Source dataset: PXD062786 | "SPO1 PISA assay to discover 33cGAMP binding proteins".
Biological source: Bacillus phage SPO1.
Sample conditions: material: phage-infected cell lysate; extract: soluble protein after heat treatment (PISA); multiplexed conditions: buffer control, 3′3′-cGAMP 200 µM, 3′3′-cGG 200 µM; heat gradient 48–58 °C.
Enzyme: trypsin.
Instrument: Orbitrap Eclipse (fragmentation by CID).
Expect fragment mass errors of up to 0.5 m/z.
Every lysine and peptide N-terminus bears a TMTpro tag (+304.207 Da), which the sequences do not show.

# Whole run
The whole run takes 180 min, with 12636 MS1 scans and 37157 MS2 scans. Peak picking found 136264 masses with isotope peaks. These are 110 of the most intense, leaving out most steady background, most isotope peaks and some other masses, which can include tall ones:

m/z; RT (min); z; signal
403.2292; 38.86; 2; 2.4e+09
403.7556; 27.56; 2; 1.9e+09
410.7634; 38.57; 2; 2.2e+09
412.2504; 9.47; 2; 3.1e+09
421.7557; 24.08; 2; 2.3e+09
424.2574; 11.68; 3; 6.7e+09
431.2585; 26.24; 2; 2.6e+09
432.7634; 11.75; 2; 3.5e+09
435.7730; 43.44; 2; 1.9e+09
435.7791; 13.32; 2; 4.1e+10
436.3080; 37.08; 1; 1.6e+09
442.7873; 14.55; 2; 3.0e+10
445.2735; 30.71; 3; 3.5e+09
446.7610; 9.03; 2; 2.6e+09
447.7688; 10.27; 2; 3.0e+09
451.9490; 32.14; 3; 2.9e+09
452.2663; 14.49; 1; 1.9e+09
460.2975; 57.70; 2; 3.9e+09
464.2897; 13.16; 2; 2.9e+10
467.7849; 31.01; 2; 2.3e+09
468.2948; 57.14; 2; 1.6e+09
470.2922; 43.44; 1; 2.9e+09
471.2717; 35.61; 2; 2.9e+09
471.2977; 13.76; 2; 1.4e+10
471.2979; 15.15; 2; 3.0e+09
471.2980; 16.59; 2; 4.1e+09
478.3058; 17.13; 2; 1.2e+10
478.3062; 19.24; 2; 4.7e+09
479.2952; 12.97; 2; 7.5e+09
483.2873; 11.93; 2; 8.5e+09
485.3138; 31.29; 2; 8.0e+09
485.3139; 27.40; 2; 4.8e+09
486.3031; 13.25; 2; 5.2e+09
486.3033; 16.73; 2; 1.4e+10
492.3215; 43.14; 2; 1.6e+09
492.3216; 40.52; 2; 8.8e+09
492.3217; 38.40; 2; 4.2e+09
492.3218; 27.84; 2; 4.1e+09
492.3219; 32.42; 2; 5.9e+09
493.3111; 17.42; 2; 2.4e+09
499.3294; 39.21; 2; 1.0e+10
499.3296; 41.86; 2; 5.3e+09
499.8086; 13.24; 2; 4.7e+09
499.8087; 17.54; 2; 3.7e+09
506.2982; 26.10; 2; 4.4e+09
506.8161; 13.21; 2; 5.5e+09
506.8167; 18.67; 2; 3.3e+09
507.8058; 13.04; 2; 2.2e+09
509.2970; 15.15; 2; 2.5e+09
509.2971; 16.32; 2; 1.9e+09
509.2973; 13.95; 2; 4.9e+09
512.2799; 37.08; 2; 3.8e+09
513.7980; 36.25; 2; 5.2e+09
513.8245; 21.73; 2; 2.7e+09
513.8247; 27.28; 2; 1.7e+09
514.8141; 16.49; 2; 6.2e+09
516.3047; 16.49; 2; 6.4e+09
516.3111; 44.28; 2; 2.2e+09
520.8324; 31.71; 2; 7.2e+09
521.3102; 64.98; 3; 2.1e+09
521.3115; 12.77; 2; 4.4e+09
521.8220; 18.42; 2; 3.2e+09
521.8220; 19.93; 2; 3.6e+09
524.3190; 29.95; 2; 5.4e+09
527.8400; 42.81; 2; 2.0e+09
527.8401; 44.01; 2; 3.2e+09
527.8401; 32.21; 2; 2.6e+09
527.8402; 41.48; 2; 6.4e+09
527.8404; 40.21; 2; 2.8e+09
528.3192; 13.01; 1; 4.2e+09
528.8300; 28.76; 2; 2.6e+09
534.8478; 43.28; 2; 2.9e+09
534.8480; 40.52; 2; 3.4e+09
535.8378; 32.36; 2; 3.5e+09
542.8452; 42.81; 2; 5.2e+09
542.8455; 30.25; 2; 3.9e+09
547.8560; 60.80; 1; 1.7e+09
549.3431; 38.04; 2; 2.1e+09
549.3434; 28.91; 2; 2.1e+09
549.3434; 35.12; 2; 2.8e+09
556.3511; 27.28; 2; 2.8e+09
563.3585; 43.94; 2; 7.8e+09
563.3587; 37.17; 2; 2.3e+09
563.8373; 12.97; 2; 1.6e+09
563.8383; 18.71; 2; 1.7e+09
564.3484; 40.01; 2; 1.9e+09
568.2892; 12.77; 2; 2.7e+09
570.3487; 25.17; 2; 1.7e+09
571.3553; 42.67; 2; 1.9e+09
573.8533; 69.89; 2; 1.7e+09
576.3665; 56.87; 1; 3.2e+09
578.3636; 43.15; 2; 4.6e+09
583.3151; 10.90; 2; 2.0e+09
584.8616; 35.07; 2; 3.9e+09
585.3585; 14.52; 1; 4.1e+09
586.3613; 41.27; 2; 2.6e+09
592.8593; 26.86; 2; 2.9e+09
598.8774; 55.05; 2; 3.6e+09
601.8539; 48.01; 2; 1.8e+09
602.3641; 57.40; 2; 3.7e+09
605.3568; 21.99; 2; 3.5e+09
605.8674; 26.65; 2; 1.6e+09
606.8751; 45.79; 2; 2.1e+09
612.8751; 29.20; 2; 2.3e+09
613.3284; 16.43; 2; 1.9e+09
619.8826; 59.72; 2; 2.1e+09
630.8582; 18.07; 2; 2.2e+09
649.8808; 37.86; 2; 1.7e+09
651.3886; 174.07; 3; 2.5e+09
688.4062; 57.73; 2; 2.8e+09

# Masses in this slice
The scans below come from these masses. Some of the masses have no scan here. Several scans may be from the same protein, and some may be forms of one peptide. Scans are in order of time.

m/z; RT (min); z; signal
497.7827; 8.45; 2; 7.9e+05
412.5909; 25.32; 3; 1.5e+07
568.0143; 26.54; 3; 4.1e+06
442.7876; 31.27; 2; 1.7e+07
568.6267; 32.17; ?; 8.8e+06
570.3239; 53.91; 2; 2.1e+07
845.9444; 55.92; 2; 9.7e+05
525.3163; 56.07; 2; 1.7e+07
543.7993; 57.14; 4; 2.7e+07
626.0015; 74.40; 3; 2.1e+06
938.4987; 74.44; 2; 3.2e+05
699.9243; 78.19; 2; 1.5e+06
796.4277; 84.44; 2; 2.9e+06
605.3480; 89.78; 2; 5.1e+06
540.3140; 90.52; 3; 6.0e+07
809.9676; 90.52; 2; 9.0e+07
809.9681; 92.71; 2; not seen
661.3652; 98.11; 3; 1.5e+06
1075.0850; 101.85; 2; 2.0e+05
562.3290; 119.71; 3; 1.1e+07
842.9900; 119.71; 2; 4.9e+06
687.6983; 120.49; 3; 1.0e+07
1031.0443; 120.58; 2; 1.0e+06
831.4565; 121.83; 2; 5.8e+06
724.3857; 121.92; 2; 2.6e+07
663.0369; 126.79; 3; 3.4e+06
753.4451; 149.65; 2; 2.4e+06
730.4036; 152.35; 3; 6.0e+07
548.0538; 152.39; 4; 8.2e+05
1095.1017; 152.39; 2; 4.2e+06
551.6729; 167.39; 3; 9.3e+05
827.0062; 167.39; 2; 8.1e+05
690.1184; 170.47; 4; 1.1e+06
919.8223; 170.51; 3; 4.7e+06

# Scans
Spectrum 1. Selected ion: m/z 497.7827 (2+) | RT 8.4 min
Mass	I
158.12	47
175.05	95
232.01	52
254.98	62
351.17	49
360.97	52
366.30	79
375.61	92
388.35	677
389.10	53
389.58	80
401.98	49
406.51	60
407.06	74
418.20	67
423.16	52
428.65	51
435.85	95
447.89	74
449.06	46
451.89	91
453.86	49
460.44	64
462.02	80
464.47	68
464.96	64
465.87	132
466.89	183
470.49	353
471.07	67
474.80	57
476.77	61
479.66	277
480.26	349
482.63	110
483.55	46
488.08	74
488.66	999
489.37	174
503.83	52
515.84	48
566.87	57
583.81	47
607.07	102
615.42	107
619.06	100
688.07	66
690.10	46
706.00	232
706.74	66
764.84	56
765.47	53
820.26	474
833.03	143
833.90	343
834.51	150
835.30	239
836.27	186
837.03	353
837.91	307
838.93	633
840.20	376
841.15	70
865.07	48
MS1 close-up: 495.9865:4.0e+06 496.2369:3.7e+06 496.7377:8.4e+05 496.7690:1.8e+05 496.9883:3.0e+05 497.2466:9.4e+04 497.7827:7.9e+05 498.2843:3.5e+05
Call: ASGSVNR
How sure: 35%
Lower-ranked matches: anything else [65%]
Peak assignments:
precursor-H2O(2+) 488.66
b6 820.26
b5 706.00
b4 607.07
y6 619.06
y1 175.05

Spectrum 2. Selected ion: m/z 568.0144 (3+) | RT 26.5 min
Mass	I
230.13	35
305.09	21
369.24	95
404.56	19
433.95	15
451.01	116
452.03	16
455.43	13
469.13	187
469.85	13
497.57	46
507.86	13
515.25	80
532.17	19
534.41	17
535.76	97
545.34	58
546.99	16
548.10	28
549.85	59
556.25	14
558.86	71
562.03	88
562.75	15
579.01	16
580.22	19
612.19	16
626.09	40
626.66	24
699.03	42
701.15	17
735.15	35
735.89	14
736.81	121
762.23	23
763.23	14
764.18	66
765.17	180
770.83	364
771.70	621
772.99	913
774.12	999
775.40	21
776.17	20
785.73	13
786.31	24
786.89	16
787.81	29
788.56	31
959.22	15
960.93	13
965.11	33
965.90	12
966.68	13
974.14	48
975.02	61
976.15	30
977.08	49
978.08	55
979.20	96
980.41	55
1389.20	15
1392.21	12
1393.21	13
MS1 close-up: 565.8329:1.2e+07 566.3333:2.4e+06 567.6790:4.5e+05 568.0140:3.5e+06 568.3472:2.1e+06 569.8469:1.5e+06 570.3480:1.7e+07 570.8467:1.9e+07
Call: KAEGEQK
How sure: 70%
Lower-ranked matches: anything else [30%]
Peak assignments:
b3(2+) 469.13
y4 765.17
y1 451.01
b1(2+) 369.24
precursor-H2O(3+) 562.03
b6(2+) 626.66
y1+i 452.03

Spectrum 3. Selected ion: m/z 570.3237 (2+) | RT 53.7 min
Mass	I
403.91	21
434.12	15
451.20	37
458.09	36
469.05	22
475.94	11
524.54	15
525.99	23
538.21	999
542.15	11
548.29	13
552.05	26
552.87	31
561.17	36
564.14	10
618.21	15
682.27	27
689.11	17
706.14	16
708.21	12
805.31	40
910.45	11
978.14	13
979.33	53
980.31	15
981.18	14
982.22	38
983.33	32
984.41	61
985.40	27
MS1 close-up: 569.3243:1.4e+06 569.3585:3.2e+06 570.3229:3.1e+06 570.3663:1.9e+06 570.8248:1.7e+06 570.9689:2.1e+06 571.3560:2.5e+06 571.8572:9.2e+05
Call: M(+15.99)TELGIR
How sure: 90%
Lower-ranked matches: none
Peak assignments:
precursor-H2O(2+) 561.17
y4 458.09
b3 682.27

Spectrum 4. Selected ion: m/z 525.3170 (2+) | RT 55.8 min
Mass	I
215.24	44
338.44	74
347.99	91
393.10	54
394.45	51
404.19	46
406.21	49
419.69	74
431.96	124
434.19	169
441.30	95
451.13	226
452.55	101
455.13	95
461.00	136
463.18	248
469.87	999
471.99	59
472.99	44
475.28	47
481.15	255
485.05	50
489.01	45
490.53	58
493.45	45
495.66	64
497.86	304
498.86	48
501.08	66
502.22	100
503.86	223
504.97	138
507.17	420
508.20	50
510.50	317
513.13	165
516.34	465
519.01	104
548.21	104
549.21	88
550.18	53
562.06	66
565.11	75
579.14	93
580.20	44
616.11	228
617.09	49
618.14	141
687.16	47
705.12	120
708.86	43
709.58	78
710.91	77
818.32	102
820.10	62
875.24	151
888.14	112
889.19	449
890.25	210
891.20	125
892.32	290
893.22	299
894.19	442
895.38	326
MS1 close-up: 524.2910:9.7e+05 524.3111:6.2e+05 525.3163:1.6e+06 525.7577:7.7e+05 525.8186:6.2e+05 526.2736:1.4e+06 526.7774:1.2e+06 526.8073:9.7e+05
Call: EAISIGR
How sure: 90%
Lower-ranked matches: none
Peak assignments:
precursor-H2O(2+) 516.34
y6 616.11
b6 875.24
b3 618.14
y4 431.96
b4 705.12
b5 818.32
y6+i 617.09
b4-H2O 687.16

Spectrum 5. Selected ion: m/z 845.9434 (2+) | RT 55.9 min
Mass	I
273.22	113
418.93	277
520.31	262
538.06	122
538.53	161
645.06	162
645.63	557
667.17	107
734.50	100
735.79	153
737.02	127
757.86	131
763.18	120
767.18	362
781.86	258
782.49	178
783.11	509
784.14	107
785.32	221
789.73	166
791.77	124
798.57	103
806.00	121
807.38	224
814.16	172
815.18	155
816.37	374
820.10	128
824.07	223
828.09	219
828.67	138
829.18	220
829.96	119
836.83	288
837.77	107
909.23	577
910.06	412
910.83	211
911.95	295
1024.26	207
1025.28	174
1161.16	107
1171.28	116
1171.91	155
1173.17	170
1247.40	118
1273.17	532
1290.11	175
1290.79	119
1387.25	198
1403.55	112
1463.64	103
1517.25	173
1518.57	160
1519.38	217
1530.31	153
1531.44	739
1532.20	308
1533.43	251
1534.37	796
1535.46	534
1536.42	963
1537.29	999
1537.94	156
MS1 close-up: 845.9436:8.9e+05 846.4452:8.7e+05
Call: NTFIEHNEINR
How sure: 90%
Lower-ranked matches: none
Peak assignments:
b5 909.23
b5+i 910.06
precursor-H2O(2+) 836.83
b1 418.93
b2 520.31
y8 1024.26
y6 782.49
y5 645.06
b4-NH3 763.18
y9 1171.28
b3 667.17

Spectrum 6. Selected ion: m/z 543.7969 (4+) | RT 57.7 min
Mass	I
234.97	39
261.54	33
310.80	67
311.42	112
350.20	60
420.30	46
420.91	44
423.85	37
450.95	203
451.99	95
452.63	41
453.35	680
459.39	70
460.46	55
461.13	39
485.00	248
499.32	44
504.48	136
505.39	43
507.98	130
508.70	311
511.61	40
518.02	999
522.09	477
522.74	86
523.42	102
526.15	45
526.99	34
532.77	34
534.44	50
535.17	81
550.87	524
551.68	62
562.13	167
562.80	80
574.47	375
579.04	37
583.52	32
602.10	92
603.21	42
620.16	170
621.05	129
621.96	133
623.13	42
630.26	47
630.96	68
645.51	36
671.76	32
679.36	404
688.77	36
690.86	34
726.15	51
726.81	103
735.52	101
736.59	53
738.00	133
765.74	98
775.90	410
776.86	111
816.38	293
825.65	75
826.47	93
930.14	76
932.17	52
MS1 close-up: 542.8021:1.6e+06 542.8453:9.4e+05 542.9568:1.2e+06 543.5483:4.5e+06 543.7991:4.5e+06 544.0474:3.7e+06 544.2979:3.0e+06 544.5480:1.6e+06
Call: no peptide assigned

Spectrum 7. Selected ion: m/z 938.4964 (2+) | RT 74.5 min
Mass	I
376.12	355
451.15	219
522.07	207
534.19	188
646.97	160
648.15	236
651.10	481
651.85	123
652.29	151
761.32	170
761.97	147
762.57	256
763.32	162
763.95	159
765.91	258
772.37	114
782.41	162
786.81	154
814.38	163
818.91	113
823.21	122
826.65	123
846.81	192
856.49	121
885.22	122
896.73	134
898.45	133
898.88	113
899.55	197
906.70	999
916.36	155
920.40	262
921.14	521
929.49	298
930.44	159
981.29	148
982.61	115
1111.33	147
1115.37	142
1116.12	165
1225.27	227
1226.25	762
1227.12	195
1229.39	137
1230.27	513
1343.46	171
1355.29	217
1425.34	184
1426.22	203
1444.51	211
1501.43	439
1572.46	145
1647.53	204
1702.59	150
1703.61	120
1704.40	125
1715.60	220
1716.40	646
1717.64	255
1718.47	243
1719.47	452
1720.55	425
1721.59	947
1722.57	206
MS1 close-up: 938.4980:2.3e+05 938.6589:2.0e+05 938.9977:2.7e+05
Call: AGTINGYEDEAK
How sure: 99%
Lower-ranked matches: none
Protein: Gp2.7 (2.7, B6V2M7)
Peak assignments:
y3 651.10
b1 376.12
precursor-H2O(2+) 929.49
b9 1225.27
y1 451.15
y2 522.07
b3 534.19
b11 1425.34
b5 761.32
b4 646.97
b7 981.29
y7 1115.37
y8 1229.39

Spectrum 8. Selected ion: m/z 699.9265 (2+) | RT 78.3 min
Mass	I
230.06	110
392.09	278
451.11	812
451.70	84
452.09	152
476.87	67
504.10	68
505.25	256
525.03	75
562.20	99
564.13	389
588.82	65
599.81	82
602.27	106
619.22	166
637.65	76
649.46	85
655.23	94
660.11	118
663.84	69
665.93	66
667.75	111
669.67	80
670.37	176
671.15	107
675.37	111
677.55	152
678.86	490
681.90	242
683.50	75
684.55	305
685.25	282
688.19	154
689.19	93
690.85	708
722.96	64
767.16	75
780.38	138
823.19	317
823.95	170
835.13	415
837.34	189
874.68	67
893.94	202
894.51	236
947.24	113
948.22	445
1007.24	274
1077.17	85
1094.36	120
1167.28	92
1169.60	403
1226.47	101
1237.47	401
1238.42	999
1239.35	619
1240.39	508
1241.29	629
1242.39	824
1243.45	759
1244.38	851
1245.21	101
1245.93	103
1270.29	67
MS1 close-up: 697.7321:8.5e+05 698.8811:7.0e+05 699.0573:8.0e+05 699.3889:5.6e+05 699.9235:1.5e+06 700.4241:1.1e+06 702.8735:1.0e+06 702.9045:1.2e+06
Call: SLGGSELK
How sure: 80%
Lower-ranked matches: anything else [20%]
Peak assignments:
y1 451.11
precursor-H2O(2+) 690.85
b7 948.22
b6 835.13
y2 564.13
b1 392.09
y7 1007.24
b2 505.25
y6 894.51
y5 837.34
b4 619.22
b5-H2O 688.19
y4 780.38
b3 562.20
y7(2+) 504.10

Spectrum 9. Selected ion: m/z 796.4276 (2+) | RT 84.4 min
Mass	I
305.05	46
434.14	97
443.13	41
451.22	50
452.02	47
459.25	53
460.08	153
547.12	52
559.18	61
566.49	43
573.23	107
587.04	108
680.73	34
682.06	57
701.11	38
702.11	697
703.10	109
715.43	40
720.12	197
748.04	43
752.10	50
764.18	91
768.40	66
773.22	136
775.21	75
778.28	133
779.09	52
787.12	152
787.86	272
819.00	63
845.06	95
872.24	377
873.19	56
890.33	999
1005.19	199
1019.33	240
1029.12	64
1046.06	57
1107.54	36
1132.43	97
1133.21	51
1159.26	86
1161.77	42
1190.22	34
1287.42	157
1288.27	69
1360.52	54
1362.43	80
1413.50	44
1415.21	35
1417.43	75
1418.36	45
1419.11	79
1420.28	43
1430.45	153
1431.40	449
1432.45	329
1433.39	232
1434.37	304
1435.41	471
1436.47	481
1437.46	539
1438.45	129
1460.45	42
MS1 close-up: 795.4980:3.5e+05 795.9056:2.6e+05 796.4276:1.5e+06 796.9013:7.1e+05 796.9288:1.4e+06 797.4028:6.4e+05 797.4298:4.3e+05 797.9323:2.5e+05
Call: PGQDAVFLNNGR
How sure: 99%
Lower-ranked matches: none
Peak assignments:
y8 890.33
b4 702.11
b6 872.24
b7 1019.33
y9 1005.19
y6 720.12
y4 460.08
precursor-H2O(2+) 787.12
b5 773.22
b4+i 703.10
b3 587.04
y5 573.23
b8 1132.43
b11 1417.43
a3 559.18
b10 1360.52
b2 459.25
b11+i 1418.36
y4-NH3 443.13

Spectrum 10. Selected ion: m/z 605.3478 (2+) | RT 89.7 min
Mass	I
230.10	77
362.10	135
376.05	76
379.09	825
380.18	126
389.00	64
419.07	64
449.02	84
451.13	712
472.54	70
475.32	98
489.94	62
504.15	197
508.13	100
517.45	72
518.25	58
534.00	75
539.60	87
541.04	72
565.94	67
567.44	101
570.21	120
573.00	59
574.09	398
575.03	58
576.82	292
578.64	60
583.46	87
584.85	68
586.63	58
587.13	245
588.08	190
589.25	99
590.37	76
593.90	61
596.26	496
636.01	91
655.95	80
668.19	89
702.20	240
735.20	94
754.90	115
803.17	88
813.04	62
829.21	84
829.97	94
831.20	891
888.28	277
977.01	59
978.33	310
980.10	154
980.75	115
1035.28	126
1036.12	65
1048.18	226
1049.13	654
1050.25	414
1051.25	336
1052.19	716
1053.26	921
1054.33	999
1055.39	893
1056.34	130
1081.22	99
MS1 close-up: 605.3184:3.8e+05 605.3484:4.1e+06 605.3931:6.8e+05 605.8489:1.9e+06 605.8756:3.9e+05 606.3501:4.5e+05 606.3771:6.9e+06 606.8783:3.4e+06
Call: GLVQEFGR
How sure: 99%
Lower-ranked matches: none
Peak assignments:
b5 831.20
y3 379.09
precursor-H2O(2+) 596.26
b3 574.09
b6 978.33
b4 702.20
b1 362.10
y3+i 380.18
b7 1035.28
y4 508.13
b2 475.32
y6 735.20
y5 636.01
b7+i 1036.12
y4-H2O 489.94
b3+i 575.03

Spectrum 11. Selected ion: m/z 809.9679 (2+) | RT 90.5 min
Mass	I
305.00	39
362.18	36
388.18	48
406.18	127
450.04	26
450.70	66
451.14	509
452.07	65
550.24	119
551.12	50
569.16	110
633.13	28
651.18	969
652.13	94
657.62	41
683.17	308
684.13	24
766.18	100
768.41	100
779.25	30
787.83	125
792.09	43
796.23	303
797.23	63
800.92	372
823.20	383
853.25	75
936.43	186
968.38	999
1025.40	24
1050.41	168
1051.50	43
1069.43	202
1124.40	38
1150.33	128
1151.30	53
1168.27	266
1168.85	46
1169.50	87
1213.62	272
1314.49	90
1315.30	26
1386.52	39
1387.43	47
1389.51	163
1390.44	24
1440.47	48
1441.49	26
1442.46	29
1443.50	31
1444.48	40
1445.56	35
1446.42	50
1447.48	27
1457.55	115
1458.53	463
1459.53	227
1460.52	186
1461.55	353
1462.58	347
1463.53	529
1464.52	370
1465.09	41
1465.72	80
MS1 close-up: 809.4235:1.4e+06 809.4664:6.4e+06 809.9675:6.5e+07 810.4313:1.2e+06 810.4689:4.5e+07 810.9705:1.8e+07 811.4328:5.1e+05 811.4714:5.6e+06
Call: TYNIGDTVK
How sure: 99%
Lower-ranked matches: none
Peak assignments:
b6 968.38
y3 651.18
y1 451.14
y5 823.20
precursor-H2O(2+) 800.92
b3 683.17
b4 796.23
y8 1213.62
b8 1168.27
b7 1069.43
y6 936.43
y7 1050.41
b8-H2O 1150.33
b1 406.18
y2 550.24
b2 569.16
y4 766.18
y3+i 652.13
b5 853.25
y1+i 452.07
b4+i 797.23
b4-NH3 779.25
y3-H2O 633.13
b3+i 684.13

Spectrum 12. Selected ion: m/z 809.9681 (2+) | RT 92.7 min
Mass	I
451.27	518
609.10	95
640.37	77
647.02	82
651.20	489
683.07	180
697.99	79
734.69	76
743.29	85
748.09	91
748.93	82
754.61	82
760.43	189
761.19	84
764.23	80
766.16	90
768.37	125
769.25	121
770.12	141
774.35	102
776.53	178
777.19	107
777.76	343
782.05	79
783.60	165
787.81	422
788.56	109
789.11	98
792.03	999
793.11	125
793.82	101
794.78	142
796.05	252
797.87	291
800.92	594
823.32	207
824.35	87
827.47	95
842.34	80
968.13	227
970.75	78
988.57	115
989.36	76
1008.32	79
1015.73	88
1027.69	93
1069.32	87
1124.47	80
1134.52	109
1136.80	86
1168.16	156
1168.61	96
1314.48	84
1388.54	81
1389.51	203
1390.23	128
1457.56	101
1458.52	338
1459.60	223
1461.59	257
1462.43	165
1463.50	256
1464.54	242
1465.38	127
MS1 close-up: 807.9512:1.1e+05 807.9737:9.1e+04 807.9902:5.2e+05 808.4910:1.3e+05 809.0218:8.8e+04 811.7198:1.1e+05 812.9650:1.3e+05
The same precursor as scan 11, but 2 min later. The peaks in common include scan 11's b4, b6, b7, b8, y1, y3, y4 and y5.
Call: TYNIGDTVK
How sure: 99%
Lower-ranked matches: none
Peak assignments:
precursor-H2O(2+) 800.92
y1 451.27
y3 651.20
b4 796.05
b6 968.13
y5 823.32
b3 683.07
b8 1168.16
y4 766.16
b7 1069.32
y5+i 824.35

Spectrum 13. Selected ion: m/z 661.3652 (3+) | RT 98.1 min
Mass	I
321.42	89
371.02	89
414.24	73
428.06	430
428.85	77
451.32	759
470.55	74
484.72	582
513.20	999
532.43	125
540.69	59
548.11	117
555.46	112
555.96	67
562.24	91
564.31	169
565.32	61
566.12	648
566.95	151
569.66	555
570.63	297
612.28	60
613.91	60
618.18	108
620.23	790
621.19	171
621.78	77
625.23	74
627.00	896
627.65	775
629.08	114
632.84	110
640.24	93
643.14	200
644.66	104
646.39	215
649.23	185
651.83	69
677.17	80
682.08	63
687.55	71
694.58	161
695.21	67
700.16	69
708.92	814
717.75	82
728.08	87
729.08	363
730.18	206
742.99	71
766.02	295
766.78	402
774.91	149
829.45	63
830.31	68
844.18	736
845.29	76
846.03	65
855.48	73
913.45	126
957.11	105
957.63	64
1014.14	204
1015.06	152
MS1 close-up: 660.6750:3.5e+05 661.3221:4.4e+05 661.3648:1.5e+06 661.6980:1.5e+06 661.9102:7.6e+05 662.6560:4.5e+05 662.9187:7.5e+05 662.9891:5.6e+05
Call: EHAVNLGIDYDK
How sure: 99%
Lower-ranked matches: none
Peak assignments:
b7(2+) 513.20
b9(2+) 627.00
b10(2+) 708.92
y1 451.32
y4 844.18
y2 566.12
b6(2+) 484.72
b8(2+) 569.66
b5(2+) 428.06
b11(2+) 766.78
y3 729.08
y3+i 730.18
y6 1014.14
y7(2+) 564.31
y6+i 1015.06
y2+i 566.95
y11(2+) 774.91
y2-H2O 548.11
b9-H2O(2+) 618.18
y5 957.11
b4(2+) 371.02
b3(2+) 321.42
y4+i 845.29

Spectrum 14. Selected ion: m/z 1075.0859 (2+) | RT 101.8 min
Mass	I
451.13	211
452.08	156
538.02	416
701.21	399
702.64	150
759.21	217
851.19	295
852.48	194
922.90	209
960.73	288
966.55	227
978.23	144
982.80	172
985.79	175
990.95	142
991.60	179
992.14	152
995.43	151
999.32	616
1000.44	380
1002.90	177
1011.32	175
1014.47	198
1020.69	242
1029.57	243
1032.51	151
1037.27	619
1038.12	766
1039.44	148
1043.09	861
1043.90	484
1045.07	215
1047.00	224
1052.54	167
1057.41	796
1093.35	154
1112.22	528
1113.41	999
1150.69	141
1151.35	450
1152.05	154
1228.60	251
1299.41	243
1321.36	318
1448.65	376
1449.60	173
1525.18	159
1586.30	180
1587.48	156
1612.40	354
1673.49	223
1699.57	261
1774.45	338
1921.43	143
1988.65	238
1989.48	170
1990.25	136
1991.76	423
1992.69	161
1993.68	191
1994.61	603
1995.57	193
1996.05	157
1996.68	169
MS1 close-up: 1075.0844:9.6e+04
Call: ATSGTEADIGLQYSK
How sure: 99%
Lower-ranked matches: none
Peak assignments:
b8 1037.27
y6 999.32
y2 538.02
y3 701.21
y6+i 1000.44
b12 1448.65
b6 851.19
y1 451.13
b12+i 1449.60

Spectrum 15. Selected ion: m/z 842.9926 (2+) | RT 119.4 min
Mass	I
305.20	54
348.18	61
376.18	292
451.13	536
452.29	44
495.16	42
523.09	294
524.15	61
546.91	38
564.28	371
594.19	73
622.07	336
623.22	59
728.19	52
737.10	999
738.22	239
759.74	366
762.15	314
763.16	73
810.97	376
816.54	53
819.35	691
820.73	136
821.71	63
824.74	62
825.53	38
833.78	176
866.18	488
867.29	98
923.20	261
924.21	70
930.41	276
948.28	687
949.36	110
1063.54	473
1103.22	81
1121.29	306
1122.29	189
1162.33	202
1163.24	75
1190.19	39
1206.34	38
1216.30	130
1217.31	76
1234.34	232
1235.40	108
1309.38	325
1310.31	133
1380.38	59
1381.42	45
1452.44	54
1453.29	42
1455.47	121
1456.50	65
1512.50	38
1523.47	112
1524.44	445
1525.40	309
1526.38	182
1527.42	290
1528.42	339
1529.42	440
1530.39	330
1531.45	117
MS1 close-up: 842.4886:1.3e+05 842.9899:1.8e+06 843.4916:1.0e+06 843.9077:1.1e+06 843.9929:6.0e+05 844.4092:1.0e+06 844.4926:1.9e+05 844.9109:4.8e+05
Call: AFVDEGPTLK
How sure: 99%
Lower-ranked matches: none
Peak assignments:
b4 737.10
y5 819.35
y6 948.28
y1 451.13
b5 866.18
y7 1063.54
y2 564.28
b3 622.07
y9 1309.38
y4 762.15
b8 1121.29
b2 523.09
b1 376.18
y6-H2O 930.41
b6 923.20
b4+i 738.22
b9 1234.34
y8 1162.33
b8+i 1122.29
precursor-H2O(2+) 833.78
y9+i 1310.31
b9-H2O 1216.30
y6+i 949.36
b9+i 1235.40
b5+i 867.29
b8-H2O 1103.22
b9-H2O+i 1217.31
y8+i 1163.24
a3 594.19
y4+i 763.16
b6+i 924.21
a1 348.18
b2+i 524.15
b3+i 623.22
y1+i 452.29
a2 495.16
a9 1206.34

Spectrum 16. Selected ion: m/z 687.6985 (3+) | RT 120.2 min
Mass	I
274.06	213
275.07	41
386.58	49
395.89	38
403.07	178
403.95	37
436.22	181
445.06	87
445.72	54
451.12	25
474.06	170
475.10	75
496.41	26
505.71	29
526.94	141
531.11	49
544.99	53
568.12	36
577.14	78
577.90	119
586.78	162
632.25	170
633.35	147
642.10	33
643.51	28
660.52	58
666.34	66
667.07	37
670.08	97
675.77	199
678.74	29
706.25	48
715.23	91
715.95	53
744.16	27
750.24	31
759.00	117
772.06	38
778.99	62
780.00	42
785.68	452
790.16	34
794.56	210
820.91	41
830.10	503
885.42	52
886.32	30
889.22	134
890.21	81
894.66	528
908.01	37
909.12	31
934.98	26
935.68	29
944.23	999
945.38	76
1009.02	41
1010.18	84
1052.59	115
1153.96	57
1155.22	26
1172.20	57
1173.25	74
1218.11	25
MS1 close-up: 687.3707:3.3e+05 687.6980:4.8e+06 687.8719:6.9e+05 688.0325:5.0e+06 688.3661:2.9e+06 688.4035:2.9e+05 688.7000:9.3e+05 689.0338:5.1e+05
Call: LITGTVYTEM(+15.99)SAAEVR
How sure: 99%
Lower-ranked matches: none
Protein: Gp2.7 (2.7, B6V2M7)
Peak assignments:
b15(2+) 944.23
b14(2+) 894.66
b13(2+) 830.10
b12-H2O(2+) 785.68
y2 274.06
b12(2+) 794.56
y3 403.07
y4 474.06
y6 or b3 632.25
y10(2+) 586.78
b6 889.22
b11(2+) 759.00
b7 1052.59
y13(2+) or b10(2+) 715.23
b6+i 890.21
b2 531.11
y3+i 403.95

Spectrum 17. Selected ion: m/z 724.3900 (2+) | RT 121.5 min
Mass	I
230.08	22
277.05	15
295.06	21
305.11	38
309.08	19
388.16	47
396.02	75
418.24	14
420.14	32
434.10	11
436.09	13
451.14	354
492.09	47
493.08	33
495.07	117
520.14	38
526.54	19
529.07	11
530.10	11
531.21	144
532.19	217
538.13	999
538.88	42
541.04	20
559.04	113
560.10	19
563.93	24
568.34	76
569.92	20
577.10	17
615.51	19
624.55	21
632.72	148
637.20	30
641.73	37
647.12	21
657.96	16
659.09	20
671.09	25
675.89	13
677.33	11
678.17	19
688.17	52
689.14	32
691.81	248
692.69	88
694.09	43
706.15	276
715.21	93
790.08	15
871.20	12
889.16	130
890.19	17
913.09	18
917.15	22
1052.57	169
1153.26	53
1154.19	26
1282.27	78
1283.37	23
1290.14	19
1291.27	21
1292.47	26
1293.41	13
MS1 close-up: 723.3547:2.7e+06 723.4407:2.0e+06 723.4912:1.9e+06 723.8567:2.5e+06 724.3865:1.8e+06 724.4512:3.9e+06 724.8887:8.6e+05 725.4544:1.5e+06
Compared with scan 16, the neutral mass is about 613.31 Da lighter. The peaks in common include that scan's b2, b6 and b7.
Call: LITGTVYTEM(+15.99)
How sure: 90%
Lower-ranked matches: none
Protein: Gp2.7 (2.7, B6V2M7)
Peak assignments:
b7 1052.57
b2 531.21
b6 889.16
y4 559.04
precursor-H2O(2+) 715.21
y3 396.02
b4-H2O 671.09
y8 917.15
y2 295.06
y4-H2O 541.04
y4+i 560.10
b6+i 890.19

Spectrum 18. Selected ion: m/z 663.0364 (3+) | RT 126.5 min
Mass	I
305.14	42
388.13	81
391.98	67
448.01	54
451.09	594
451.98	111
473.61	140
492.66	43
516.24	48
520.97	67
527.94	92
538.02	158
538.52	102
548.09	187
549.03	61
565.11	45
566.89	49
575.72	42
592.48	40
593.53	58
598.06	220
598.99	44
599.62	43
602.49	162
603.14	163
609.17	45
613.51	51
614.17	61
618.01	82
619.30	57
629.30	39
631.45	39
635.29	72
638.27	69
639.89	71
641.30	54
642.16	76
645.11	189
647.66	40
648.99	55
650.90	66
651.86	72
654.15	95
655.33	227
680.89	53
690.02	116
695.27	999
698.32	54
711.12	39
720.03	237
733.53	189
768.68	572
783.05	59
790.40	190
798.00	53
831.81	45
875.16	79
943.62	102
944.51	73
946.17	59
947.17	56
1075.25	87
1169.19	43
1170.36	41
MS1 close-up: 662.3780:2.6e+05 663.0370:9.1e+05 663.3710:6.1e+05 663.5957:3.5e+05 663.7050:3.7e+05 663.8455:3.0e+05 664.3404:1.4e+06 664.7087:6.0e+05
Call: TVIQEAEEQGFK
How sure: 99%
Lower-ranked matches: none
Peak assignments:
b10(2+) 695.27
y1 451.09
b11(2+) 768.68
y3 655.33
y2 598.06
y7-NH3(2+) or y7-H2O(2+) 548.09
b8(2+) 603.14
b7(2+) 538.02
b6(2+) 473.61
y1+i 451.98
b7 1075.25
b3 618.01
b5 875.16
y6(2+) 520.97
y4 783.05
b6 946.17
y2+i 598.99

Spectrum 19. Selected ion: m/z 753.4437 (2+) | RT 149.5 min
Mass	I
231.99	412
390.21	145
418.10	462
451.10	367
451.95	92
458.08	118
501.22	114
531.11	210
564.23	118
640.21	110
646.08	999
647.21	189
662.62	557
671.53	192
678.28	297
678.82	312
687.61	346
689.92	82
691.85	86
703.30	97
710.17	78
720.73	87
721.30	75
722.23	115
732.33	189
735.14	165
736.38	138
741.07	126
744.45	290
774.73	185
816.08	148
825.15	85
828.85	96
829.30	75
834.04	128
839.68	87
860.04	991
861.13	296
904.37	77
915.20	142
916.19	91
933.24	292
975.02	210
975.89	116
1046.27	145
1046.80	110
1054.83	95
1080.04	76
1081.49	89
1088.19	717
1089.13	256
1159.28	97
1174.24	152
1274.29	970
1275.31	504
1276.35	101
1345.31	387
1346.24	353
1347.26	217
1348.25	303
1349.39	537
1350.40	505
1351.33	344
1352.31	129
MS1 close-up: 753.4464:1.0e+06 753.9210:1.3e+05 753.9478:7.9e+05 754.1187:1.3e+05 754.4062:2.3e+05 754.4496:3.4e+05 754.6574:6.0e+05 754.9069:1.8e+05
Call: ILDTSVIIDGR
How sure: 99%
Lower-ranked matches: none
Peak assignments:
b3 646.08
y8 860.04
b9 1274.29
y10 1088.19
b9+i 1275.31
b1 418.10
y2 231.99
y8+i 861.13
b6 933.24
precursor-H2O(2+) 744.45
y10+i 1089.13
b2 531.11
y9 975.02
b3+i 647.21
b5-H2O 816.08
b7 1046.27
b6-H2O 915.20
b5 834.04
y7-H2O 741.07
y9+i 975.89
b8 1159.28
b6-H2O+i 916.19

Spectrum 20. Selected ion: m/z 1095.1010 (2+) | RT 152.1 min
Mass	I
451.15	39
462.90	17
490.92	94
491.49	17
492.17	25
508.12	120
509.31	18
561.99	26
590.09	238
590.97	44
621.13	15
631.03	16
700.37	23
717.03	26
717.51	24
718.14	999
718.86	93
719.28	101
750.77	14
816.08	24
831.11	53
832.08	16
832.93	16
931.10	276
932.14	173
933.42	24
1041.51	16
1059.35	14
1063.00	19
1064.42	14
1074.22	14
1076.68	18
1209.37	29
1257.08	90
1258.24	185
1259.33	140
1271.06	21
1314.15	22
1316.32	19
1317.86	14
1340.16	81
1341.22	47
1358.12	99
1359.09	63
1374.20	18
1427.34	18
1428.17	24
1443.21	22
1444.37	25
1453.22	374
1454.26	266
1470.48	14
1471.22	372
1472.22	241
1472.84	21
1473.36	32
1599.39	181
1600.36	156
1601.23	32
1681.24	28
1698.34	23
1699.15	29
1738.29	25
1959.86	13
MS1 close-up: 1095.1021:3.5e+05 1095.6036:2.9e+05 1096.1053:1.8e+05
Call: GEVPEDYYTIPLGK
How sure: 99%
Lower-ranked matches: none
Peak assignments:
y4 718.14
b10-H2O 1453.22
b6 931.10
b10-H2O+i 1454.26
b3 590.09
y8 1258.24
y11 1599.39
y11+i 1600.36
y8+i 1259.33
y2 508.12
b2 490.92
b9-H2O 1340.16
y5 831.11
b9-H2O+i 1341.22
b3+i 590.97
y1 451.15
a3 561.99
b5 816.08
y2+i 509.31
y5+i 832.08
y3 621.13

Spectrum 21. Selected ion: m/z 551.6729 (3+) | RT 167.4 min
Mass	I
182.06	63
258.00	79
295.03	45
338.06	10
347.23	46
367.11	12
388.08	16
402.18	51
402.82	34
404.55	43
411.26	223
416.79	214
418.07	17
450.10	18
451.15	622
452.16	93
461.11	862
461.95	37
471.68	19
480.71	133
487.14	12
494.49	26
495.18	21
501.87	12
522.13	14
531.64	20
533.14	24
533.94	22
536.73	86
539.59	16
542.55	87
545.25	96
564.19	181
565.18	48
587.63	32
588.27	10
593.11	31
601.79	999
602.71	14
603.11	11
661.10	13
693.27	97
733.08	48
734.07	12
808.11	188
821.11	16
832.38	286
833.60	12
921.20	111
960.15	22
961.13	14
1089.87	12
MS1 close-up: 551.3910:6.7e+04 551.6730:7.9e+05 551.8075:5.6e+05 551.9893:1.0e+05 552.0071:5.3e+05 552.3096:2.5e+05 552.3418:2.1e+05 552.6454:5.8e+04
Call: ISDLVQEIK
How sure: 99%
Lower-ranked matches: none
Peak assignments:
b8(2+) 601.79
y5(2+) 461.11
y1 451.15
b5 832.38
y4(2+) 411.26
b5(2+) 416.79
y2 564.19
b6(2+) 480.71
y3 693.27
b7(2+) 545.25
y1+i 452.16
b7-H2O(2+) or b7-NH3(2+) 536.73
y4-H2O(2+) 402.18
y2+i 565.18
y3(2+) 347.23

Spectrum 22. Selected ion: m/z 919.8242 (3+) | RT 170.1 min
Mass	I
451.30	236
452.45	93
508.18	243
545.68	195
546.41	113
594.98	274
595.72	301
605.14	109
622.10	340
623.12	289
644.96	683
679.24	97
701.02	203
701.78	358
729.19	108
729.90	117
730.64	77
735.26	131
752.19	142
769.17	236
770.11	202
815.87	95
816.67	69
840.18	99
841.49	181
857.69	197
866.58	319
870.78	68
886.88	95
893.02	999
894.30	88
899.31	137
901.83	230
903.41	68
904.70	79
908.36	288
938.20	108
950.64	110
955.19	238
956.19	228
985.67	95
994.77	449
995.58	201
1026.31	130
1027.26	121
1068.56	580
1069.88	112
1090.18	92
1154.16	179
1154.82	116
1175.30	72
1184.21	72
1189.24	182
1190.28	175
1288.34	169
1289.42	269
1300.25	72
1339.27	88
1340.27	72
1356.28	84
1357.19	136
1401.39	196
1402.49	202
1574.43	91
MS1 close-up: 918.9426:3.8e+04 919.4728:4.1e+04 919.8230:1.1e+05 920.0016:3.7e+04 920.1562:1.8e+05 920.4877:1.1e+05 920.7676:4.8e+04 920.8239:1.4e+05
Call: TADAAGLDAVVLGDGTADAFNGK
How sure: 99%
Lower-ranked matches: none
Peak assignments:
b17-H2O(2+) 893.02
b11(2+) 644.96
b20(2+) 1068.56
b19(2+) 994.77
b12(2+) 701.78
y3 622.10
b16(2+) 866.58
y2 508.18
y6 955.19
y4 769.17
y1 451.30
b17(2+) 901.83
b12+i 1402.49
b12 1401.39
b10 1189.24
b22(2+) 1154.16
b11 1288.34
y4-NH3 752.19
y12(2+) 735.26
y7 1026.31
b13(2+) 729.90
y3-NH3 605.14
y6-NH3 938.20
y5 840.18
y11(2+) 679.24
b15(2+) 815.87
y1+i 452.45
b9 1090.18
y11 1356.28
y9 1184.21

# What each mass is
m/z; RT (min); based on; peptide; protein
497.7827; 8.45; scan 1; ASGSVNR (only a guess); -
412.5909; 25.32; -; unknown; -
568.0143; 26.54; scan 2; KAEGEQK (uncertain); -
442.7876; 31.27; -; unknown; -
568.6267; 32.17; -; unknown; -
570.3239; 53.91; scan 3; M(+15.99)TELGIR; -
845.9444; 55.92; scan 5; NTFIEHNEINR; -
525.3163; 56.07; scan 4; EAISIGR; -
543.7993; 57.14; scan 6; unknown; -
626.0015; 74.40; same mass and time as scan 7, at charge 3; AGTINGYEDEAK; Gp2.7 (B6V2M7)
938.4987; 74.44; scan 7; AGTINGYEDEAK; Gp2.7 (B6V2M7)
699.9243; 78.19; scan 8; SLGGSELK (uncertain); -
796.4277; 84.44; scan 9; PGQDAVFLNNGR; -
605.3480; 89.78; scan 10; GLVQEFGR; -
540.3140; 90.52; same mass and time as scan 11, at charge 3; TYNIGDTVK; -
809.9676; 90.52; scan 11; TYNIGDTVK; -
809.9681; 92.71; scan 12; TYNIGDTVK; -
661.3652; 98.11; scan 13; EHAVNLGIDYDK; -
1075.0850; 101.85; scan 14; ATSGTEADIGLQYSK; -
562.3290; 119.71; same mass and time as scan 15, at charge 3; AFVDEGPTLK; -
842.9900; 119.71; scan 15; AFVDEGPTLK; -
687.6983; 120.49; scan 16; LITGTVYTEM(+15.99)SAAEVR; Gp2.7 (B6V2M7)
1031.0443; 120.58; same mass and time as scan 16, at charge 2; LITGTVYTEM(+15.99)SAAEVR; Gp2.7 (B6V2M7)
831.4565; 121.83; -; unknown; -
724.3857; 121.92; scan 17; LITGTVYTEM(+15.99); Gp2.7 (B6V2M7)
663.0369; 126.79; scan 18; TVIQEAEEQGFK; -
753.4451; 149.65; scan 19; ILDTSVIIDGR; -
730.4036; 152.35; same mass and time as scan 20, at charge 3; GEVPEDYYTIPLGK; -
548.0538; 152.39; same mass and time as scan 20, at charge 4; GEVPEDYYTIPLGK; -
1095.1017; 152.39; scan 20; GEVPEDYYTIPLGK; -
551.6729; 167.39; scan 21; ISDLVQEIK; -
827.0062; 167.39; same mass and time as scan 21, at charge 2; ISDLVQEIK; -
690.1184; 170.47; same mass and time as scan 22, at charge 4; TADAAGLDAVVLGDGTADAFNGK; -
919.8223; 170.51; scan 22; TADAAGLDAVVLGDGTADAFNGK; -

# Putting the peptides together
- Scans 7, 16 and 17: 3 peptides of Gp2.7 (2.7, B6V2M7). These scans cover residues 6-21 and 30-41 of its 57 residues.